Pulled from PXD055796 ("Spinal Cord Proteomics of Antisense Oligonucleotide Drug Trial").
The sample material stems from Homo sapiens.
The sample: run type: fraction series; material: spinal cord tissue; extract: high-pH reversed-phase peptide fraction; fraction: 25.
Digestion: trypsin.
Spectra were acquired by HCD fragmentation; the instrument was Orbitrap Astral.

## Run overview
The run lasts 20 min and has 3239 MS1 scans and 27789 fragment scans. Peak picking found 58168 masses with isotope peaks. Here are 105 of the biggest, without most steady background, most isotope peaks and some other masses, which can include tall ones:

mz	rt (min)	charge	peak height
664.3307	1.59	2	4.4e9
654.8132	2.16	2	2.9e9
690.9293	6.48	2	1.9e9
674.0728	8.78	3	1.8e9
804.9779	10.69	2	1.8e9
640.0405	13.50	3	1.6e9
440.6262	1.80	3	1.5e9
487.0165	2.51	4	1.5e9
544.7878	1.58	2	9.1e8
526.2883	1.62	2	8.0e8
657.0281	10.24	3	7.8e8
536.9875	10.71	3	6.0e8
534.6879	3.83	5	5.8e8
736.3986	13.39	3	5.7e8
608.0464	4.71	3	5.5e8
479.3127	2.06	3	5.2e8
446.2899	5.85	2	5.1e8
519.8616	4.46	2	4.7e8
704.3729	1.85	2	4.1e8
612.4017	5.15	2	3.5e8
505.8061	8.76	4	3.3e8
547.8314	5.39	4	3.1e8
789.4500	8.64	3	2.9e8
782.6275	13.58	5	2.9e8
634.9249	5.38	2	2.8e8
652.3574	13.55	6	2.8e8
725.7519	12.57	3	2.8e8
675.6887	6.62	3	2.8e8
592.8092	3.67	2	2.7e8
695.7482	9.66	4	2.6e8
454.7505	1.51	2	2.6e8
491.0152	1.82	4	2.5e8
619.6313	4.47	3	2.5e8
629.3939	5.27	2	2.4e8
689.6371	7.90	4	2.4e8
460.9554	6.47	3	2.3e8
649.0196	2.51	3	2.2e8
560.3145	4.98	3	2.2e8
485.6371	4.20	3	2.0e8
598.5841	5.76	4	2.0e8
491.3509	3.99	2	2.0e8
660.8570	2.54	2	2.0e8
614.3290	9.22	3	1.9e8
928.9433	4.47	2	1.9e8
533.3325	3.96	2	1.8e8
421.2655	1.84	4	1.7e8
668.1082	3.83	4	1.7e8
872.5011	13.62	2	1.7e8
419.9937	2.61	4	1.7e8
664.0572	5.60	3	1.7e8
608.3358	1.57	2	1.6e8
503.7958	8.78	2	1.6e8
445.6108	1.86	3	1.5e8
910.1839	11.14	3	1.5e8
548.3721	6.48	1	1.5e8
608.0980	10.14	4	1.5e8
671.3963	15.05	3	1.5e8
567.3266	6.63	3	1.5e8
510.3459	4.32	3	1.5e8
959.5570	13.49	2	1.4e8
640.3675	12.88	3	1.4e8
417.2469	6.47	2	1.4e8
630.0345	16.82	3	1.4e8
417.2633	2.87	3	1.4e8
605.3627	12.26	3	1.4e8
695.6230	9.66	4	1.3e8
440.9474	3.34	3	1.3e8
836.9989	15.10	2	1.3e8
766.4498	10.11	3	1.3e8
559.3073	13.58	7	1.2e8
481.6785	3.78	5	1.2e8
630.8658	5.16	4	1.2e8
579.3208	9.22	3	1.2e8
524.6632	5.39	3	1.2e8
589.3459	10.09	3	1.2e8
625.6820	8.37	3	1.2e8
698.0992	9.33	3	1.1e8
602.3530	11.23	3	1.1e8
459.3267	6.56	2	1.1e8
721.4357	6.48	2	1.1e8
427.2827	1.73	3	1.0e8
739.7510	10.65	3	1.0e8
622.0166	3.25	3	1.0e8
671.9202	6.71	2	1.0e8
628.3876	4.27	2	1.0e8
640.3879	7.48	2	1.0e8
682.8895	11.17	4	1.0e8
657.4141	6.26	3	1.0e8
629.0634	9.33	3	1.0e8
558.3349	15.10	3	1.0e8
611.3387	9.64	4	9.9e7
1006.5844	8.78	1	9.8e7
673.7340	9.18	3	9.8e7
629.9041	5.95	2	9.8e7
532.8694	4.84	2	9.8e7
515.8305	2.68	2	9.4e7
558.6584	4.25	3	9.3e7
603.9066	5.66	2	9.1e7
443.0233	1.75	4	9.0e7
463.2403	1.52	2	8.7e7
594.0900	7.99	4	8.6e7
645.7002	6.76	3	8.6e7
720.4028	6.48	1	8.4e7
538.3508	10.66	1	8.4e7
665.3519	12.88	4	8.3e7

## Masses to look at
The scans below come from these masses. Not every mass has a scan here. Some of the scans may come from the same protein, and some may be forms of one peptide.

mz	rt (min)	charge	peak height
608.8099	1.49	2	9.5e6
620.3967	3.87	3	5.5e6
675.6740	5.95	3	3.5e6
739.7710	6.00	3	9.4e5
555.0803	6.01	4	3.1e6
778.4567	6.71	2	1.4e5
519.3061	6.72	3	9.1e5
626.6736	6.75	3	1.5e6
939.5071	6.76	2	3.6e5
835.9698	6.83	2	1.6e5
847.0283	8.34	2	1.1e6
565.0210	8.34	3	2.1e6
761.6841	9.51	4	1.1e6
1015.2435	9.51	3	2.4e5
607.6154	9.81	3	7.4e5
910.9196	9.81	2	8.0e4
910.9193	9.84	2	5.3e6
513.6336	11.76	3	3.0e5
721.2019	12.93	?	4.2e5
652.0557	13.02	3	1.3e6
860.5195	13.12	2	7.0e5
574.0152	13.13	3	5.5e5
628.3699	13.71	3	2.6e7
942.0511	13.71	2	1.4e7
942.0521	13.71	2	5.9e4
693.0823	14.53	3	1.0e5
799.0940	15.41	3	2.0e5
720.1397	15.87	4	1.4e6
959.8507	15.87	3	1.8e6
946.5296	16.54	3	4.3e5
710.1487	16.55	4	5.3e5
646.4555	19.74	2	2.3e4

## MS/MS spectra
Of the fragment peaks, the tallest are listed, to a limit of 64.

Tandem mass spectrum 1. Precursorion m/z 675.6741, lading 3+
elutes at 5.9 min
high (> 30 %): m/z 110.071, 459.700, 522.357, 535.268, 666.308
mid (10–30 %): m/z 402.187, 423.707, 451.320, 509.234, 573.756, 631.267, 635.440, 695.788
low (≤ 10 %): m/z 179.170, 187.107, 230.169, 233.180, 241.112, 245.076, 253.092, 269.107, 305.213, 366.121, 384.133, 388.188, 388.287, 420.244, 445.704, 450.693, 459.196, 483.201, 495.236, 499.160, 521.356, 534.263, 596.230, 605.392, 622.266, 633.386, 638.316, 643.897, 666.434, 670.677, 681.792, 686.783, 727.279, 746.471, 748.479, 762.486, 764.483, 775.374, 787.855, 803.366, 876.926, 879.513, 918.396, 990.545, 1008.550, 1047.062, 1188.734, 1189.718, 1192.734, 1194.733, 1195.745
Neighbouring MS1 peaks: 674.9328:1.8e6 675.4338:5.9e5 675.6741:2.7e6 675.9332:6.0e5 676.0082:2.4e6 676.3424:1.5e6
Peptide: [TMTpro]-DDMHDVEDELAK[TMTpro] - 0.99
Ions assigned: 110.07 = immonium H, 241.11 = int. MH-CO, 245.08 = int. ED, 253.09 = int. HD, 269.11 = int. MH, 305.21 = intact tag, 384.13 = int. DMH, 402.19 = b4(2+), 420.24 = b1, 450.69 = b5-H2O(2+), 451.32 = y1, 459.70 = b5(2+), 483.20 = int. MHDV, 499.16 = int. DMHD, 509.23 = b6(2+), 522.36 = y2, 535.27 = b2, 573.76 = b7(2+), 622.27 = b8-H2O(2+), 631.27 = b8(2+), 635.44 = y3, 638.32 = a3, 666.31 = b3, 686.78 = b9-H2O(2+), 695.79 = b9(2+), 746.47 = y4-H2O, 764.48 = y4, 775.37 = a4, 787.86 = b11(2+), 803.37 = b4, 879.51 = y5, 918.40 = b5, 990.55 = y6-H2O, 1008.55 = y6

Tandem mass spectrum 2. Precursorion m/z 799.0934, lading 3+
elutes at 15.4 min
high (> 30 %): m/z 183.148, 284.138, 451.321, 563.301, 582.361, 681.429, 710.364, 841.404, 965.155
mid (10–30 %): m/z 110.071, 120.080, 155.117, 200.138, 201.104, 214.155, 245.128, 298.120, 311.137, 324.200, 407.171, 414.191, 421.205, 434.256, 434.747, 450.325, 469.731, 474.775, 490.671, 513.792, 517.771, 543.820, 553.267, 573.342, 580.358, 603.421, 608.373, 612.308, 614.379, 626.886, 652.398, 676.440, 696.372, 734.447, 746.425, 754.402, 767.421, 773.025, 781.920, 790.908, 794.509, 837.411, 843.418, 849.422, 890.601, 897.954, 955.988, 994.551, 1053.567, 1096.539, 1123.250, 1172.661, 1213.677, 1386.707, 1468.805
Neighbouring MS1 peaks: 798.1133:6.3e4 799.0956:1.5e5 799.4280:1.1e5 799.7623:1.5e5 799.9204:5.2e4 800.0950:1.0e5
Peptide: [TMTpro]-EEFMPWVSQYLVMK[TMTpro] - 0.99
Ions assigned: 120.08 = immonium F, 434.26 = b1, 451.32 = y1, 563.30 = b2, 582.36 = y2, 681.43 = y3, 710.36 = b3, 794.51 = y4, 841.40 = b4, 1172.66 = y7

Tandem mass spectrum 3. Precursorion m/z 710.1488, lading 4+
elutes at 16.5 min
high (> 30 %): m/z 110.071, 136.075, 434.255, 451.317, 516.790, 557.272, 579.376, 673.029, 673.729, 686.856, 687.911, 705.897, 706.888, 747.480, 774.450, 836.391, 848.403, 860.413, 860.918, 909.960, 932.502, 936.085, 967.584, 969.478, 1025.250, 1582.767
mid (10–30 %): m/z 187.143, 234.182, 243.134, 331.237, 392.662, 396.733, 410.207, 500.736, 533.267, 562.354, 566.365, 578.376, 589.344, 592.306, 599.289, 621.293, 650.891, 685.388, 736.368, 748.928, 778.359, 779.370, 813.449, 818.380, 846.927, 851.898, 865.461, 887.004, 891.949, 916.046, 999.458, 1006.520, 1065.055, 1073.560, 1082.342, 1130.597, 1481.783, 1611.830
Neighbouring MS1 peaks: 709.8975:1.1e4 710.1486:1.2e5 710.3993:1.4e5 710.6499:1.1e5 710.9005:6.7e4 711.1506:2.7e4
Peptide: [TMTpro]-EC[Carbamidomethyl]ANGYLELLDHVLLTLQK[TMTpro] - 0.99
Ions assigned: 110.07 = immonium H, 136.08 = immonium Y, 434.26 = b1, 451.32 = y1, 562.35 = y2-NH3, 579.38 = y2, 705.90 = precursor-NH3(4+), 779.37 = b4, 818.38 = b5-H2O, 836.39 = b5, 851.90 = b12-NH3(2+), 860.41 = b12(2+), 860.92 = b12(2+)+i, 909.96 = b13(2+), 999.46 = b6, 1065.06 = b16-NH3(2+), 1073.56 = b16(2+), 1582.77 = b11

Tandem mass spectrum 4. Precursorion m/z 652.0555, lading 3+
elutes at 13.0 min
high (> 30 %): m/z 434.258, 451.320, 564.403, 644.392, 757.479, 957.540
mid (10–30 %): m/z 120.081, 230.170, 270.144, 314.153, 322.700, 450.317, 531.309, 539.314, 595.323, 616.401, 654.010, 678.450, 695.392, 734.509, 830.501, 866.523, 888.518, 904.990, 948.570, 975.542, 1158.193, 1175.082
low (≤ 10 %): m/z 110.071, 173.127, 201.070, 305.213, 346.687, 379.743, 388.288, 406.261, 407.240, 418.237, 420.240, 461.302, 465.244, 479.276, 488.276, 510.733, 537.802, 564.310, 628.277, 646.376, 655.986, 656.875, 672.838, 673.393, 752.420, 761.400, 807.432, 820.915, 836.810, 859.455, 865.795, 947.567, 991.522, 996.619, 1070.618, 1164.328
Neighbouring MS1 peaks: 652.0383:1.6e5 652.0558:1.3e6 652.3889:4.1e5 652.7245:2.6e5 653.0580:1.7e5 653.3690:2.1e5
Peptide: [TMTpro]-EPLLMSISTNLK[TMTpro] - 0.99
Ions assigned: 305.21 = intact tag, 406.26 = a1, 434.26 = b1, 451.32 = y1, 531.31 = b2, 564.40 = y2, 616.40 = a3, 644.39 = b3, 646.38 = precursor-NH3(3+), 678.45 = y3, 757.48 = b4, 866.52 = y5, 888.52 = b5, 957.54 = b6-H2O, 975.54 = b6, 1070.62 = b7-H2O

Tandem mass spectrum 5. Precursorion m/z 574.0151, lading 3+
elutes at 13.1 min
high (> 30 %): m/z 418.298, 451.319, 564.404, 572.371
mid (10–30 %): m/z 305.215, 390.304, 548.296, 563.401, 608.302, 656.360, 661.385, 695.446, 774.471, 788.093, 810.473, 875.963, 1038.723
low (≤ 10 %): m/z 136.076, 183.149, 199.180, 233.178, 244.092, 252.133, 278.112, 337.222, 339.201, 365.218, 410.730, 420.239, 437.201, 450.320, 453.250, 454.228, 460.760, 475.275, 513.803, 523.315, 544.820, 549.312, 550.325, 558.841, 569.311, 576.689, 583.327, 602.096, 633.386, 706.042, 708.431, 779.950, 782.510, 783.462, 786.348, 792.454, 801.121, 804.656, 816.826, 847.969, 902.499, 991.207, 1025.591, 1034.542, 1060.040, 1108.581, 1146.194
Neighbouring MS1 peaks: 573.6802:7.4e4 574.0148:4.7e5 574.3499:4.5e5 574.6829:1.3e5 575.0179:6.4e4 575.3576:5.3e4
Peptide: [TMTpro]-LPGPLQDMLK[TMTpro] - 0.99
Ions assigned: 244.09 = int. QD, 252.13 = int. PGP, 305.22 = intact tag, 339.20 = int. PLQ, 365.22 = int. PGPL, 390.30 = a1, 418.30 = b1, 451.32 = y1, 454.23 = int. PLQD, 460.76 = y5-H2O(2+), 564.40 = y2, 572.37 = b3, 608.30 = int. PGPLQD, 695.45 = y3, 782.51 = b5, 792.45 = y4-H2O, 810.47 = y4, 1025.59 = b7

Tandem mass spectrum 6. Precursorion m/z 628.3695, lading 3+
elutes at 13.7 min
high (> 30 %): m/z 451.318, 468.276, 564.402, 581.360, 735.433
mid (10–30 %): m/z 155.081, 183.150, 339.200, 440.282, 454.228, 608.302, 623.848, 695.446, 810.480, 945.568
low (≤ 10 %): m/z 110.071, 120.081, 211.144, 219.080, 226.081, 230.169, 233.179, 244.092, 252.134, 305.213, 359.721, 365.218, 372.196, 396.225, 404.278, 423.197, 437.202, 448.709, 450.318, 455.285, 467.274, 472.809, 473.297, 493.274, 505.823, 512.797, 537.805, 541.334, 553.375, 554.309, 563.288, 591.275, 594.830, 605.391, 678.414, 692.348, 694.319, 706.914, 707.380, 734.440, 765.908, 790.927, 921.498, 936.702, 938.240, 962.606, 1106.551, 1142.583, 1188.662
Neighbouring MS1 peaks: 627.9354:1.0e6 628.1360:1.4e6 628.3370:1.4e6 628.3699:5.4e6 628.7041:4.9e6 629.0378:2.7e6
Against scan 5, this peptide measures about 163.06 Da heavier. Shared peaks include scan 5's y1, y2 and y3. Moved by the same mass: that scan's b1 to 581.36 (b2 here), b3 to 735.43 (b4 here), b5 to 945.57 (b6 here), b7 to 1188.66 (b8 here).
Peptide: [TMTpro]-YLPGPLQDMLK[TMTpro] - 0.99
Ions assigned: 155.08 = int. PG, 183.15 = int. LP-CO, 211.14 = int. LP, 244.09 = int. QD, 252.13 = int. PGP, 305.21 = intact tag, 339.20 = int. PLQ, 365.22 = int. LPGP, 396.23 = int. GPLQ, 440.28 = a1, 451.32 = y1, 454.23 = int. PLQD, 468.28 = b1, 493.27 = int. PGPLQ, 564.40 = y2, 581.36 = b2, 594.83 = y8-NH3(2+), 608.30 = int. PGPLQD, 678.41 = b3, 695.45 = y3, 735.43 = b4, 921.50 = y5-NH3, 945.57 = b6, 1188.66 = b8

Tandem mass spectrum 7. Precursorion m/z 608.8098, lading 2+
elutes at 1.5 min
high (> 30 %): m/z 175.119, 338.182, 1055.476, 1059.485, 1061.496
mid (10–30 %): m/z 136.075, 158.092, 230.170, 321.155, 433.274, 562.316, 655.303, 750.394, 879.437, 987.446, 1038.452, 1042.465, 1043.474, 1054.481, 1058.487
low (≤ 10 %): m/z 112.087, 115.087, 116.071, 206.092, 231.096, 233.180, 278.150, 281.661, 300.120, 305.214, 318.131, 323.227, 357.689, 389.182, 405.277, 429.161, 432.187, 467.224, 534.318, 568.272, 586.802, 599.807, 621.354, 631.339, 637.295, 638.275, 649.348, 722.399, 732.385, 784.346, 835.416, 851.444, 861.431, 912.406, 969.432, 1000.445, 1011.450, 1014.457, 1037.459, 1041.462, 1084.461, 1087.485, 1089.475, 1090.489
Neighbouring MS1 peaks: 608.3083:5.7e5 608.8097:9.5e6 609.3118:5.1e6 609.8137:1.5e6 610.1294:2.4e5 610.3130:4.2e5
Peptide: [TMTpro]-QESTEYR - 0.99
Ions assigned: 112.09 = immonium R-NH3, 136.08 = immonium Y, 158.09 = y1-NH3, 175.12 = y1, 231.10 = int. TE, 300.12 = int. EST-H2O, 305.21 = intact tag, 318.13 = int. EST, 321.16 = y2-NH3, 338.18 = y2, 405.28 = a1, 433.27 = b1, 467.22 = y3, 534.32 = a2, 562.32 = b2, 568.27 = y4, 599.81 = precursor-H2O(2+), 621.35 = a3, 631.34 = b3-H2O, 637.30 = y5-H2O, 638.28 = y5-NH3, 649.35 = b3, 655.30 = y5, 722.40 = a4, 732.39 = b4-H2O, 750.39 = b4, 784.35 = y6, 851.44 = a5, 861.43 = b5-H2O, 879.44 = b5

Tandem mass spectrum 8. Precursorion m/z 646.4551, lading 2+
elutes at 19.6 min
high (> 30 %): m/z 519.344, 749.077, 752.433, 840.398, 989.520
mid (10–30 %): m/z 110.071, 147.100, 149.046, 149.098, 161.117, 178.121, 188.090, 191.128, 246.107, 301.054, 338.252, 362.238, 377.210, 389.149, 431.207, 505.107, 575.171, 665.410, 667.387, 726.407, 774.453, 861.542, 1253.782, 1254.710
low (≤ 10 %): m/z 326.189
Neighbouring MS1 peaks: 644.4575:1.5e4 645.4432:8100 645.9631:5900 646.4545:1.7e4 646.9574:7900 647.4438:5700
Peptide: no peptide assigned

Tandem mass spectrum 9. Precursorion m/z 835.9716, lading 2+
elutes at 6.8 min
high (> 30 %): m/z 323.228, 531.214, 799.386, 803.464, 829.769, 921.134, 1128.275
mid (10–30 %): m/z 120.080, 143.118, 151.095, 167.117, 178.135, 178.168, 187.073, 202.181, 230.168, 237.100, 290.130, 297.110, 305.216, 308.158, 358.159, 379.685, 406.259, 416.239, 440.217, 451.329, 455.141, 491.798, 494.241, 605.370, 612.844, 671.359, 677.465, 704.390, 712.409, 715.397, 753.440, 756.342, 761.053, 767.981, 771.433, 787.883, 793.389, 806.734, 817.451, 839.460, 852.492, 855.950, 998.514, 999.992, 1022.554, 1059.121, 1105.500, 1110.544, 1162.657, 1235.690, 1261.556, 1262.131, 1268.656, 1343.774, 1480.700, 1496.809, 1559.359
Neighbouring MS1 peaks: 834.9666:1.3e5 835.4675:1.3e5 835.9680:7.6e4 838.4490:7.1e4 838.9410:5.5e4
Peptide: not identified

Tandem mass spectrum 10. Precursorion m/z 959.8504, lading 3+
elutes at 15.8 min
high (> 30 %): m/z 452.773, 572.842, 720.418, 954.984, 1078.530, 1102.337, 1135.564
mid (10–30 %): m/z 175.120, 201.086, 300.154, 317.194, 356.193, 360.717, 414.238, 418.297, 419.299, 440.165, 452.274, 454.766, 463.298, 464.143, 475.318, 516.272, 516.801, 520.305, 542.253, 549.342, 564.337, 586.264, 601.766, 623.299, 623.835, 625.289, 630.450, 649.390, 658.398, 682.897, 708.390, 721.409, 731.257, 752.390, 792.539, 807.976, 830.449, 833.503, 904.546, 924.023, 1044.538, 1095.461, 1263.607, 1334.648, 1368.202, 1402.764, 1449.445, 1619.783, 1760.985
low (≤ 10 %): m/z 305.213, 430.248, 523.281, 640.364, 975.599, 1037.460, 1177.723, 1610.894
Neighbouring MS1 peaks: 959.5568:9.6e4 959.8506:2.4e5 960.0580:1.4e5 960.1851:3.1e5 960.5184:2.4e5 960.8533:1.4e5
Peptide: [TMTpro]-AVSSAIAQLLGEVAQGNENYAGIAAR - 0.99
Ions assigned: 175.12 = y1, 300.15 = int. LGE, 305.21 = intact tag, 317.19 = y3, 356.19 = int. VAQG, 475.32 = b2, 623.30 = y12-H2O(2+), 649.39 = b4, 720.42 = b5, 721.41 = y7, 833.50 = b6, 904.55 = b7, 1078.53 = y10, 1135.56 = y11, 1263.61 = y12, 1334.65 = y13, 1619.78 = y16

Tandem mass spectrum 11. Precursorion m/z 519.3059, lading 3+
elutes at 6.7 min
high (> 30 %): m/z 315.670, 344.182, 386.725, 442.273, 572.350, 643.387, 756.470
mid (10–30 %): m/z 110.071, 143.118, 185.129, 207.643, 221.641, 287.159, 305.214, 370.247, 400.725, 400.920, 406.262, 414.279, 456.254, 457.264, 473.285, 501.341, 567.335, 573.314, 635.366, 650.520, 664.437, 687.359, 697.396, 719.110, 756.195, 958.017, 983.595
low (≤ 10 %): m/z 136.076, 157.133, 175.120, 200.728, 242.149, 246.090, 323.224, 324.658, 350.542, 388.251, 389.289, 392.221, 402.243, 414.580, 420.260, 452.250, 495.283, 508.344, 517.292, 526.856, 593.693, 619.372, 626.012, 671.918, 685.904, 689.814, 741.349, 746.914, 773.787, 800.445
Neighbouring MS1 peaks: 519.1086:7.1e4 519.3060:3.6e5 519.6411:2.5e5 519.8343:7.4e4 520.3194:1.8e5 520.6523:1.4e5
Peptide: [TMTpro]-HMGGILAVANIR - 0.99
Ions assigned: 110.07 = immonium H, 157.13 = int. LA-CO, 175.12 = y1, 185.13 = int. LA, 221.64 = b1(2+), 242.15 = int. AVA, 246.09 = int. MGG, 287.16 = b2(2+), 305.21 = intact tag, 315.67 = b3(2+), 344.18 = b4(2+), 400.73 = b5(2+), 402.24 = y3, 414.28 = a1, 442.27 = b1, 456.25 = y4-NH3, 457.26 = b6(2+), 473.29 = y4, 572.35 = y5, 573.31 = b2, 643.39 = y6, 687.36 = b4, 756.47 = y7, 800.45 = b5, 983.60 = y10

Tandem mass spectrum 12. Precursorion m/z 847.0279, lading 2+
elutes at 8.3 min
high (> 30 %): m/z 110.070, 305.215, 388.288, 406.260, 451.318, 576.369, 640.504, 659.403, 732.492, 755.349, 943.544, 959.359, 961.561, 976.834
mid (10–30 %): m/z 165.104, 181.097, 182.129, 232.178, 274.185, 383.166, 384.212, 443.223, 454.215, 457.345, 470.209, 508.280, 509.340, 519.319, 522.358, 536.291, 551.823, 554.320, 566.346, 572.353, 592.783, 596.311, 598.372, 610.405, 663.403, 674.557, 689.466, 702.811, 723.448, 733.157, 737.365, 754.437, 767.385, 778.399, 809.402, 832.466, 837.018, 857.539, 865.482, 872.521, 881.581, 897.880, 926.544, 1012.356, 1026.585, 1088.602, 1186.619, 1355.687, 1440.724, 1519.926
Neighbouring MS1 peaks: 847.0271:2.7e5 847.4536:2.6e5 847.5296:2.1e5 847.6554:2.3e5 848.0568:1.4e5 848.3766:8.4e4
Peptide: [TMTpro]-TLGSANLPLAK[TMTpro] - 0.99
Ions assigned: 305.22 = intact tag, 406.26 = b1, 451.32 = y1, 522.36 = y2, 576.37 = b3, 663.40 = b4, 732.49 = y4, 943.54 = b7-H2O, 961.56 = b7

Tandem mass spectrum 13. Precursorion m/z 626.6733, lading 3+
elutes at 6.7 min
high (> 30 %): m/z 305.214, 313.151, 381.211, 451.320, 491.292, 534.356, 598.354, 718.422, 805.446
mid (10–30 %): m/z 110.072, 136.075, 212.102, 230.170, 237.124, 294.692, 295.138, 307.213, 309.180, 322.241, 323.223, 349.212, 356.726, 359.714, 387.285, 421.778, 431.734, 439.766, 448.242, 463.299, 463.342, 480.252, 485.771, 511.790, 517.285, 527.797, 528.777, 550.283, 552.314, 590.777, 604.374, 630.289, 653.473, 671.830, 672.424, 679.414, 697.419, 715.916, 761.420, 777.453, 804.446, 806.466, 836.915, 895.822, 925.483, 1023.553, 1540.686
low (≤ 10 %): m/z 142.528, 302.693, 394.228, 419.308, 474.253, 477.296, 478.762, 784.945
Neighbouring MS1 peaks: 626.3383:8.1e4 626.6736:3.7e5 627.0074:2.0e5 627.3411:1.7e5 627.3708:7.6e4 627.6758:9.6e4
Peptide: [TMTpro]-WLNSPNTYM[Oxidation]K[TMTpro] - 0.99
Ions assigned: 136.08 = immonium Y, 212.10 = int. PN, 295.14 = int. PNT-H2O, 305.21 = intact tag, 313.15 = int. PNT, 349.21 = y3-CH4SO(2+), 381.21 = y3(2+), 431.73 = y4(2+), 451.32 = y1, 463.30 = a1, 480.25 = y5-NH3(2+), 491.29 = b1, 528.78 = y6-NH3(2+), 534.36 = y2-CH4SO, 598.35 = y2, 604.37 = b2, 697.42 = y3-CH4SO, 718.42 = b3, 761.42 = y3, 777.45 = a4, 805.45 = b4

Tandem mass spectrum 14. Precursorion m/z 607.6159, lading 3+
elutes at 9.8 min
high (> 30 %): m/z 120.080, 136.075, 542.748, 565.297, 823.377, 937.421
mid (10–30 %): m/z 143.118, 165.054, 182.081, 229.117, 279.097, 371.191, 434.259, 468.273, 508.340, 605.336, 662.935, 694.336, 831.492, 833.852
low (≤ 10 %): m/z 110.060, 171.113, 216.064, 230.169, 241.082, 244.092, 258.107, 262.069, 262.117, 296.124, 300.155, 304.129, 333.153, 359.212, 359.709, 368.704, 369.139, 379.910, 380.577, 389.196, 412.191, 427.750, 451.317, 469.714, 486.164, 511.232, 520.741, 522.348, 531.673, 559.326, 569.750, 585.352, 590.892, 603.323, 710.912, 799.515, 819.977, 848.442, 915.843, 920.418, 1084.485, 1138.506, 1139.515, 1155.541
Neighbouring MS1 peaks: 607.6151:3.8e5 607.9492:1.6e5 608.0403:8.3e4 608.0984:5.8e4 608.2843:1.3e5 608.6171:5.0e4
Peptide: [TMTpro]-EMEENFAVEAANY - 0.99
Ions assigned: 120.08 = immonium F, 136.08 = immonium Y, 143.12 = int. AV-CO, 171.11 = int. AV, 182.08 = y1, 229.12 = int. VE, 244.09 = int. EN, 262.12 = int. NF, 279.10 = y2-NH3, 296.12 = y2, 300.16 = int. AVE, 333.15 = int. NFA, 371.19 = int. AVEA, 434.26 = b1, 565.30 = b2, 694.34 = b3, 823.38 = b4, 937.42 = b5, 1084.49 = b6, 1138.51 = b7-NH3, 1139.52 = b7-NH3+i, 1155.54 = b7

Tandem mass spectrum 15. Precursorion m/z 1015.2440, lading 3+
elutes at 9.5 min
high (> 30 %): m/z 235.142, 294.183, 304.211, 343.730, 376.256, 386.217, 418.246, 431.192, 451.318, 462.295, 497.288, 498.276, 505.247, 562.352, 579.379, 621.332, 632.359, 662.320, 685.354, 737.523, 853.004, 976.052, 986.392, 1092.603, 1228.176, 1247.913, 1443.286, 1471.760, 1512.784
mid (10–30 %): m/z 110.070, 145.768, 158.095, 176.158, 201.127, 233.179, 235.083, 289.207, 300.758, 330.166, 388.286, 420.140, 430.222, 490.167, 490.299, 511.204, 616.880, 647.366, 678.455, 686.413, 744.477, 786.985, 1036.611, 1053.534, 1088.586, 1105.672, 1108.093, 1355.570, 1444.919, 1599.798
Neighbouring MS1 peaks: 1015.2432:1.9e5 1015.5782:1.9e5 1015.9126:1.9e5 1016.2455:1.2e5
Peptide: [TMTpro]-ANVPNK[TMTpro]VIQC[Carbamidomethyl]FAETGQVQK[TMTpro] - 0.99
Ions assigned: 376.26 = b1, 451.32 = y1, 462.30 = a2, 490.30 = b2, 562.35 = y2-NH3, 579.38 = y2, 616.88 = b6(2+), 647.37 = y9-H2O(2+), 678.46 = y3, 686.41 = b4, 786.99 = b9(2+), 976.05 = b12(2+), 1228.18 = y16(2+), 1444.92 = b8, 1471.76 = y10, 1599.80 = y11

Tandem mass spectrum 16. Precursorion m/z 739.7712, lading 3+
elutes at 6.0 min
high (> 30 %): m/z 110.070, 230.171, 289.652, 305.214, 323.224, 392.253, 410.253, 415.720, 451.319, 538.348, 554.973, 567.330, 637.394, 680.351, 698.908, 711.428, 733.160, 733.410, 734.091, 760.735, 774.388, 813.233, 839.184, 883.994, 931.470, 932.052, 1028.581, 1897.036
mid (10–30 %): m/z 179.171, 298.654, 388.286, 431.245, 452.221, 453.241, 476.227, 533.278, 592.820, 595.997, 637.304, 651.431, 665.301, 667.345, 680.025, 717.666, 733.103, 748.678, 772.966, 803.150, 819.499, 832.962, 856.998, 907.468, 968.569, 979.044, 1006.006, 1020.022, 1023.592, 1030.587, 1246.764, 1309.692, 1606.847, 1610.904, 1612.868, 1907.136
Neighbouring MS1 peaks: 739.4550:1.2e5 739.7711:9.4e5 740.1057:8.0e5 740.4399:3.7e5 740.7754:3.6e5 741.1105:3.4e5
Peptide: [TMTpro]-SLGTRPPHVFAIADK[TMTpro] - 0.99
Ions assigned: 110.07 = immonium H, 305.21 = intact tag, 410.25 = b5(2+), 451.32 = y1, 567.33 = b8-NH3(2+), 698.91 = b10(2+), 734.09 = precursor-NH3(3+), 819.50 = b5, 857.00 = y13(2+), 883.99 = b14(2+), 968.57 = y6

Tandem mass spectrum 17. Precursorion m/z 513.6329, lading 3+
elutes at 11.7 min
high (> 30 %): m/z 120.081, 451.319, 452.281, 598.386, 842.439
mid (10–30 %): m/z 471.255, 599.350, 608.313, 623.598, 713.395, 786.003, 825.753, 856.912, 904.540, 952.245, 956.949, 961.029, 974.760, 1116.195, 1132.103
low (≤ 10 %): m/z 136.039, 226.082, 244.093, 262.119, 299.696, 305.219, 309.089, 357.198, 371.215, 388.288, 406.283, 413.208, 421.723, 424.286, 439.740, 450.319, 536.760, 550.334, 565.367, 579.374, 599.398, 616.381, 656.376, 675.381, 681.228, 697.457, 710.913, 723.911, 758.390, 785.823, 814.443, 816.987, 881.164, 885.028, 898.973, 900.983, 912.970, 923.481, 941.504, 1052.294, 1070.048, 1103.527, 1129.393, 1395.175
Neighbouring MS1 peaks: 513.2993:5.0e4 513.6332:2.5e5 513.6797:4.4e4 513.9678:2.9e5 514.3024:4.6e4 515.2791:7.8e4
Peptide: [TMTpro]-FFNEVFK[TMTpro] - 0.99
Ions assigned: 120.08 = immonium F, 226.08 = int. NE-H2O, 244.09 = int. NE, 262.12 = int. FN, 299.70 = y2(2+), 424.29 = a1, 451.32 = y1, 452.28 = b1, 598.39 = y2, 599.35 = b2, 697.46 = y3, 713.40 = b3, 814.44 = a4, 842.44 = b4, 941.50 = b5

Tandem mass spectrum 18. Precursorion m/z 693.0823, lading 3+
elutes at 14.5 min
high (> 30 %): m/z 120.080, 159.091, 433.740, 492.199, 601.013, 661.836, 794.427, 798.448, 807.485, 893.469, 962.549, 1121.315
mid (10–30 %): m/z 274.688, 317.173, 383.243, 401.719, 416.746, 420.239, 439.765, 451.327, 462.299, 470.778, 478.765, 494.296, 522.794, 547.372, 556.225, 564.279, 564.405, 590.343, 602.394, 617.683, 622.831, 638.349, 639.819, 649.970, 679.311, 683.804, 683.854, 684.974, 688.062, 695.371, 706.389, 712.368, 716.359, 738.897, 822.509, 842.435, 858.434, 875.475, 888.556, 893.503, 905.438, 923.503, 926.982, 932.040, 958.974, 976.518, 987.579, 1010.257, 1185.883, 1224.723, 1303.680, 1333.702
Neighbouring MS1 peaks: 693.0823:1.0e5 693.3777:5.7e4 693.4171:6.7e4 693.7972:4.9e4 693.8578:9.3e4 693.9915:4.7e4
Peptide: [TMTpro]-C[Carbamidomethyl]QLPALGLLQDIK[TMTpro] - 0.90
Ions assigned: 451.33 = y1, 547.37 = y2-NH3, 564.41 = y2, 602.39 = y8(2+), 706.39 = b3, 807.49 = y4, 987.58 = b6

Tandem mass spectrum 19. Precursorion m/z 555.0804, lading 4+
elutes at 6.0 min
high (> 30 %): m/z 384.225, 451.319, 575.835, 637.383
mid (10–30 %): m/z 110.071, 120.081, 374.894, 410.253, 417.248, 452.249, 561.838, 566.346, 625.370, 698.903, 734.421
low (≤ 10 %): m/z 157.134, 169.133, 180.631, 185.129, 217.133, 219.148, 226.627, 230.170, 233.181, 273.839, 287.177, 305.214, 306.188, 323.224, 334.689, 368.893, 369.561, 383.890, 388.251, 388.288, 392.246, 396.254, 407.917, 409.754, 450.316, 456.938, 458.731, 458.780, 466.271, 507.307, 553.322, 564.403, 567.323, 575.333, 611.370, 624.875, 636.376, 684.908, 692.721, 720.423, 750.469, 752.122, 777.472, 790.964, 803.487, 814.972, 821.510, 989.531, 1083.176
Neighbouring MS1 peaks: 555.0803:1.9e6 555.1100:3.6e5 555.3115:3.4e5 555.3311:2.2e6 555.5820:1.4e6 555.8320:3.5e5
The same neutral mass as scan 16, in a different charge state and at about the same time. Shared peaks include that scan's b5(2+), b10(2+) and y1.
Peptide: [TMTpro]-SLGTRPPHVFAIADK[TMTpro] - 0.99
Ions assigned: 110.07 = immonium H, 120.08 = immonium F, 157.13 = int. AI-CO, 185.13 = int. AI, 305.21 = intact tag, 384.23 = b8(3+), 392.25 = b1, 410.25 = b5(2+), 417.25 = b9(3+), 451.32 = y1, 458.78 = b6(2+), 466.27 = b10(3+), 507.31 = b7(2+), 566.35 = y2, 567.32 = b8-NH3(2+), 575.84 = b8(2+), 625.37 = b9(2+), 637.38 = y3, 698.90 = b10(2+), 734.42 = b11(2+), 750.47 = y4, 790.96 = b12(2+), 803.49 = y5-H2O, 821.51 = y5

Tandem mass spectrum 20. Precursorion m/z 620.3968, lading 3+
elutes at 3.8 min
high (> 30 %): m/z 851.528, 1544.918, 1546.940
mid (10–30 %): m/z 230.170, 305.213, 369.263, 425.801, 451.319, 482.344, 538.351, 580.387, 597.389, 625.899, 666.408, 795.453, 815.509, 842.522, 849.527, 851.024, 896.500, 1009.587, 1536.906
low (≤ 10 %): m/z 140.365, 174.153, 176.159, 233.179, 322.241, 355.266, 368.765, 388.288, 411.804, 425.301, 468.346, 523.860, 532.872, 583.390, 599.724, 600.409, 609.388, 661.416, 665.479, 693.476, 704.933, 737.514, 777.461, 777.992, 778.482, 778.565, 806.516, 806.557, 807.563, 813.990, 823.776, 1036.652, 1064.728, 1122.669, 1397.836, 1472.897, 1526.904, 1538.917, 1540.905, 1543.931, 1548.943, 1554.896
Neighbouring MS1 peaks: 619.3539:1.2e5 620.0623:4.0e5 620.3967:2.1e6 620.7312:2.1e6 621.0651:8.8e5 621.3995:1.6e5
Peptide: [TMTpro]-K[TMTpro]LITEGASK[TMTpro] - 0.99
Ions assigned: 305.21 = intact tag, 369.26 = b1(2+), 425.80 = b2(2+), 451.32 = y1, 482.34 = b3(2+), 523.86 = b4-H2O(2+), 532.87 = b4(2+), 538.35 = y2, 597.39 = b5(2+), 609.39 = y3, 625.90 = b6(2+), 661.42 = b7(2+), 666.41 = y4, 704.93 = b8(2+), 737.51 = b1, 795.45 = y5, 896.50 = y6, 1009.59 = y7, 1064.73 = b4, 1122.67 = y8

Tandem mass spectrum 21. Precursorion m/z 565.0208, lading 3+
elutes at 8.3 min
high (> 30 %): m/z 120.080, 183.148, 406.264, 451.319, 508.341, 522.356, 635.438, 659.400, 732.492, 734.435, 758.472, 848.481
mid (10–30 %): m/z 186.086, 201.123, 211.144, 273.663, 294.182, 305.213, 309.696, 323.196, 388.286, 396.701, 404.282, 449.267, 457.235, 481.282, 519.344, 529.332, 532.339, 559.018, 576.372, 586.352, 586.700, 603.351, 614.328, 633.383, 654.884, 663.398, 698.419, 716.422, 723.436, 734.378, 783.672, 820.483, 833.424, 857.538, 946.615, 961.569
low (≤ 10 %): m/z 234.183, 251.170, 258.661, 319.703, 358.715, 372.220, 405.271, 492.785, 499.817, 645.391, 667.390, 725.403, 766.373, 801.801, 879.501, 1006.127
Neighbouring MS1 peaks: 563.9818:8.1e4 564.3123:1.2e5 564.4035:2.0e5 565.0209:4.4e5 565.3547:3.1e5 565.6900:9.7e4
The same neutral mass as scan 12, in a different charge state and at about the same time. The peaks in common include scan 12's b1, b3, b4, b7, y1, y2 and y4.
Peptide: [TMTpro]-TLGSANLPLAK[TMTpro] - 0.99
Ions assigned: 305.21 = intact tag, 406.26 = b1, 451.32 = y1, 519.34 = b2, 522.36 = y2, 559.02 = precursor-H2O(3+), 576.37 = b3, 635.44 = y3, 645.39 = b4-H2O, 663.40 = b4, 716.42 = b5-H2O, 732.49 = y4, 734.44 = b5, 820.48 = a6, 848.48 = b6, 961.57 = b7

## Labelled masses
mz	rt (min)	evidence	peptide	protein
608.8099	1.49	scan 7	[TMTpro]-QESTEYR	VIM
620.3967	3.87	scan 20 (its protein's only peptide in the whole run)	[TMTpro]-K[TMTpro]LITEGASK[TMTpro]	IDH3A (rests on one peptide)
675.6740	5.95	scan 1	[TMTpro]-DDMHDVEDELAK[TMTpro]	ADD3
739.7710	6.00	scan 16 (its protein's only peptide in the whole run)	[TMTpro]-SLGTRPPHVFAIADK[TMTpro]	MYO6 (rests on one peptide)
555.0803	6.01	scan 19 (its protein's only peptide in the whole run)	[TMTpro]-SLGTRPPHVFAIADK[TMTpro]	MYO6 (rests on one peptide)
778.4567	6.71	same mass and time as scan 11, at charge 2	[TMTpro]-HMGGILAVANIR	PREP
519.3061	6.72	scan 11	[TMTpro]-HMGGILAVANIR	PREP
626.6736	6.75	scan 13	[TMTpro]-WLNSPNTYM[Oxidation]K[TMTpro]	ADD3
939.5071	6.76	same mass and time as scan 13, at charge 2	[TMTpro]-WLNSPNTYM[Oxidation]K[TMTpro]	ADD3
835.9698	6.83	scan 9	unknown	-
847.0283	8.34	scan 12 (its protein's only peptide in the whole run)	[TMTpro]-TLGSANLPLAK[TMTpro]	ACE (rests on one peptide)
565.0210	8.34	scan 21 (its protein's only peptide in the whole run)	[TMTpro]-TLGSANLPLAK[TMTpro]	ACE (rests on one peptide)
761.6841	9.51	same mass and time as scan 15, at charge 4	[TMTpro]-ANVPNK[TMTpro]VIQC[Carbamidomethyl]FAETGQVQK[TMTpro]	CLTC
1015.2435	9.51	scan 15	[TMTpro]-ANVPNK[TMTpro]VIQC[Carbamidomethyl]FAETGQVQK[TMTpro]	CLTC
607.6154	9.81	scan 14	[TMTpro]-EMEENFAVEAANY	VIM
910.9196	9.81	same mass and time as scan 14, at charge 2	[TMTpro]-EMEENFAVEAANY	VIM
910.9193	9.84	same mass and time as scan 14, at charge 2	[TMTpro]-EMEENFAVEAANY	VIM
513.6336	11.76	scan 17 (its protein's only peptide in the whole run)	[TMTpro]-FFNEVFK[TMTpro]	CPT2 (rests on one peptide)
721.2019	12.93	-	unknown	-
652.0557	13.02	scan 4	[TMTpro]-EPLLMSISTNLK[TMTpro]	CNOT1
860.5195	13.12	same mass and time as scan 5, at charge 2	[TMTpro]-LPGPLQDMLK[TMTpro]	CPLX1
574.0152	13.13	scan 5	[TMTpro]-LPGPLQDMLK[TMTpro]	CPLX1
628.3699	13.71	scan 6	[TMTpro]-YLPGPLQDMLK[TMTpro]	CPLX1
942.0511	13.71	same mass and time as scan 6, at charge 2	[TMTpro]-YLPGPLQDMLK[TMTpro]	CPLX1
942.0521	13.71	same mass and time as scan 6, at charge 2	[TMTpro]-YLPGPLQDMLK[TMTpro]	CPLX1
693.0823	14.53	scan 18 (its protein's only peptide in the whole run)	[TMTpro]-C[Carbamidomethyl]QLPALGLLQDIK[TMTpro]	TRIM11 (rests on one peptide)
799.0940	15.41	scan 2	[TMTpro]-EEFMPWVSQYLVMK[TMTpro]	CNOT1
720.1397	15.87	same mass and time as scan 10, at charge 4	[TMTpro]-AVSSAIAQLLGEVAQGNENYAGIAAR	TLN1
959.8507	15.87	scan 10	[TMTpro]-AVSSAIAQLLGEVAQGNENYAGIAAR	TLN1
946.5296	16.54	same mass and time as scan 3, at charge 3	[TMTpro]-EC[Carbamidomethyl]ANGYLELLDHVLLTLQK[TMTpro]	TLN1
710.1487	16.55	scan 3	[TMTpro]-EC[Carbamidomethyl]ANGYLELLDHVLLTLQK[TMTpro]	TLN1
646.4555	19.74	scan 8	unknown	-

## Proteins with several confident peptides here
- Scans 1 and 13: 2 peptides of Gamma-adducin (ADD3, Q9UEY8). These scans cover residues 439-448 and 633-644 of its 706 residues.
- Scans 2 and 4: 2 peptides of CCR4-NOT transcription complex subunit 1 (CNOT1, A5YKK6). These scans cover residues 1124-1137 and 1459-1470 of its 2376 residues.
- Scans 3 and 10: 2 peptides of Talin-1 (TLN1, Q9Y490). These scans cover residues 1097-1122 and 2242-2260 of its 2541 residues.
- Scans 5 and 6: 2 peptides of Complexin-1 (CPLX1, O14810). These scans cover residues 123-133 of its 134 residues.
- Scans 7 and 14: 2 peptides of Vimentin (VIM, P08670). These scans cover residues 314-320 and 346-358 of its 466 residues.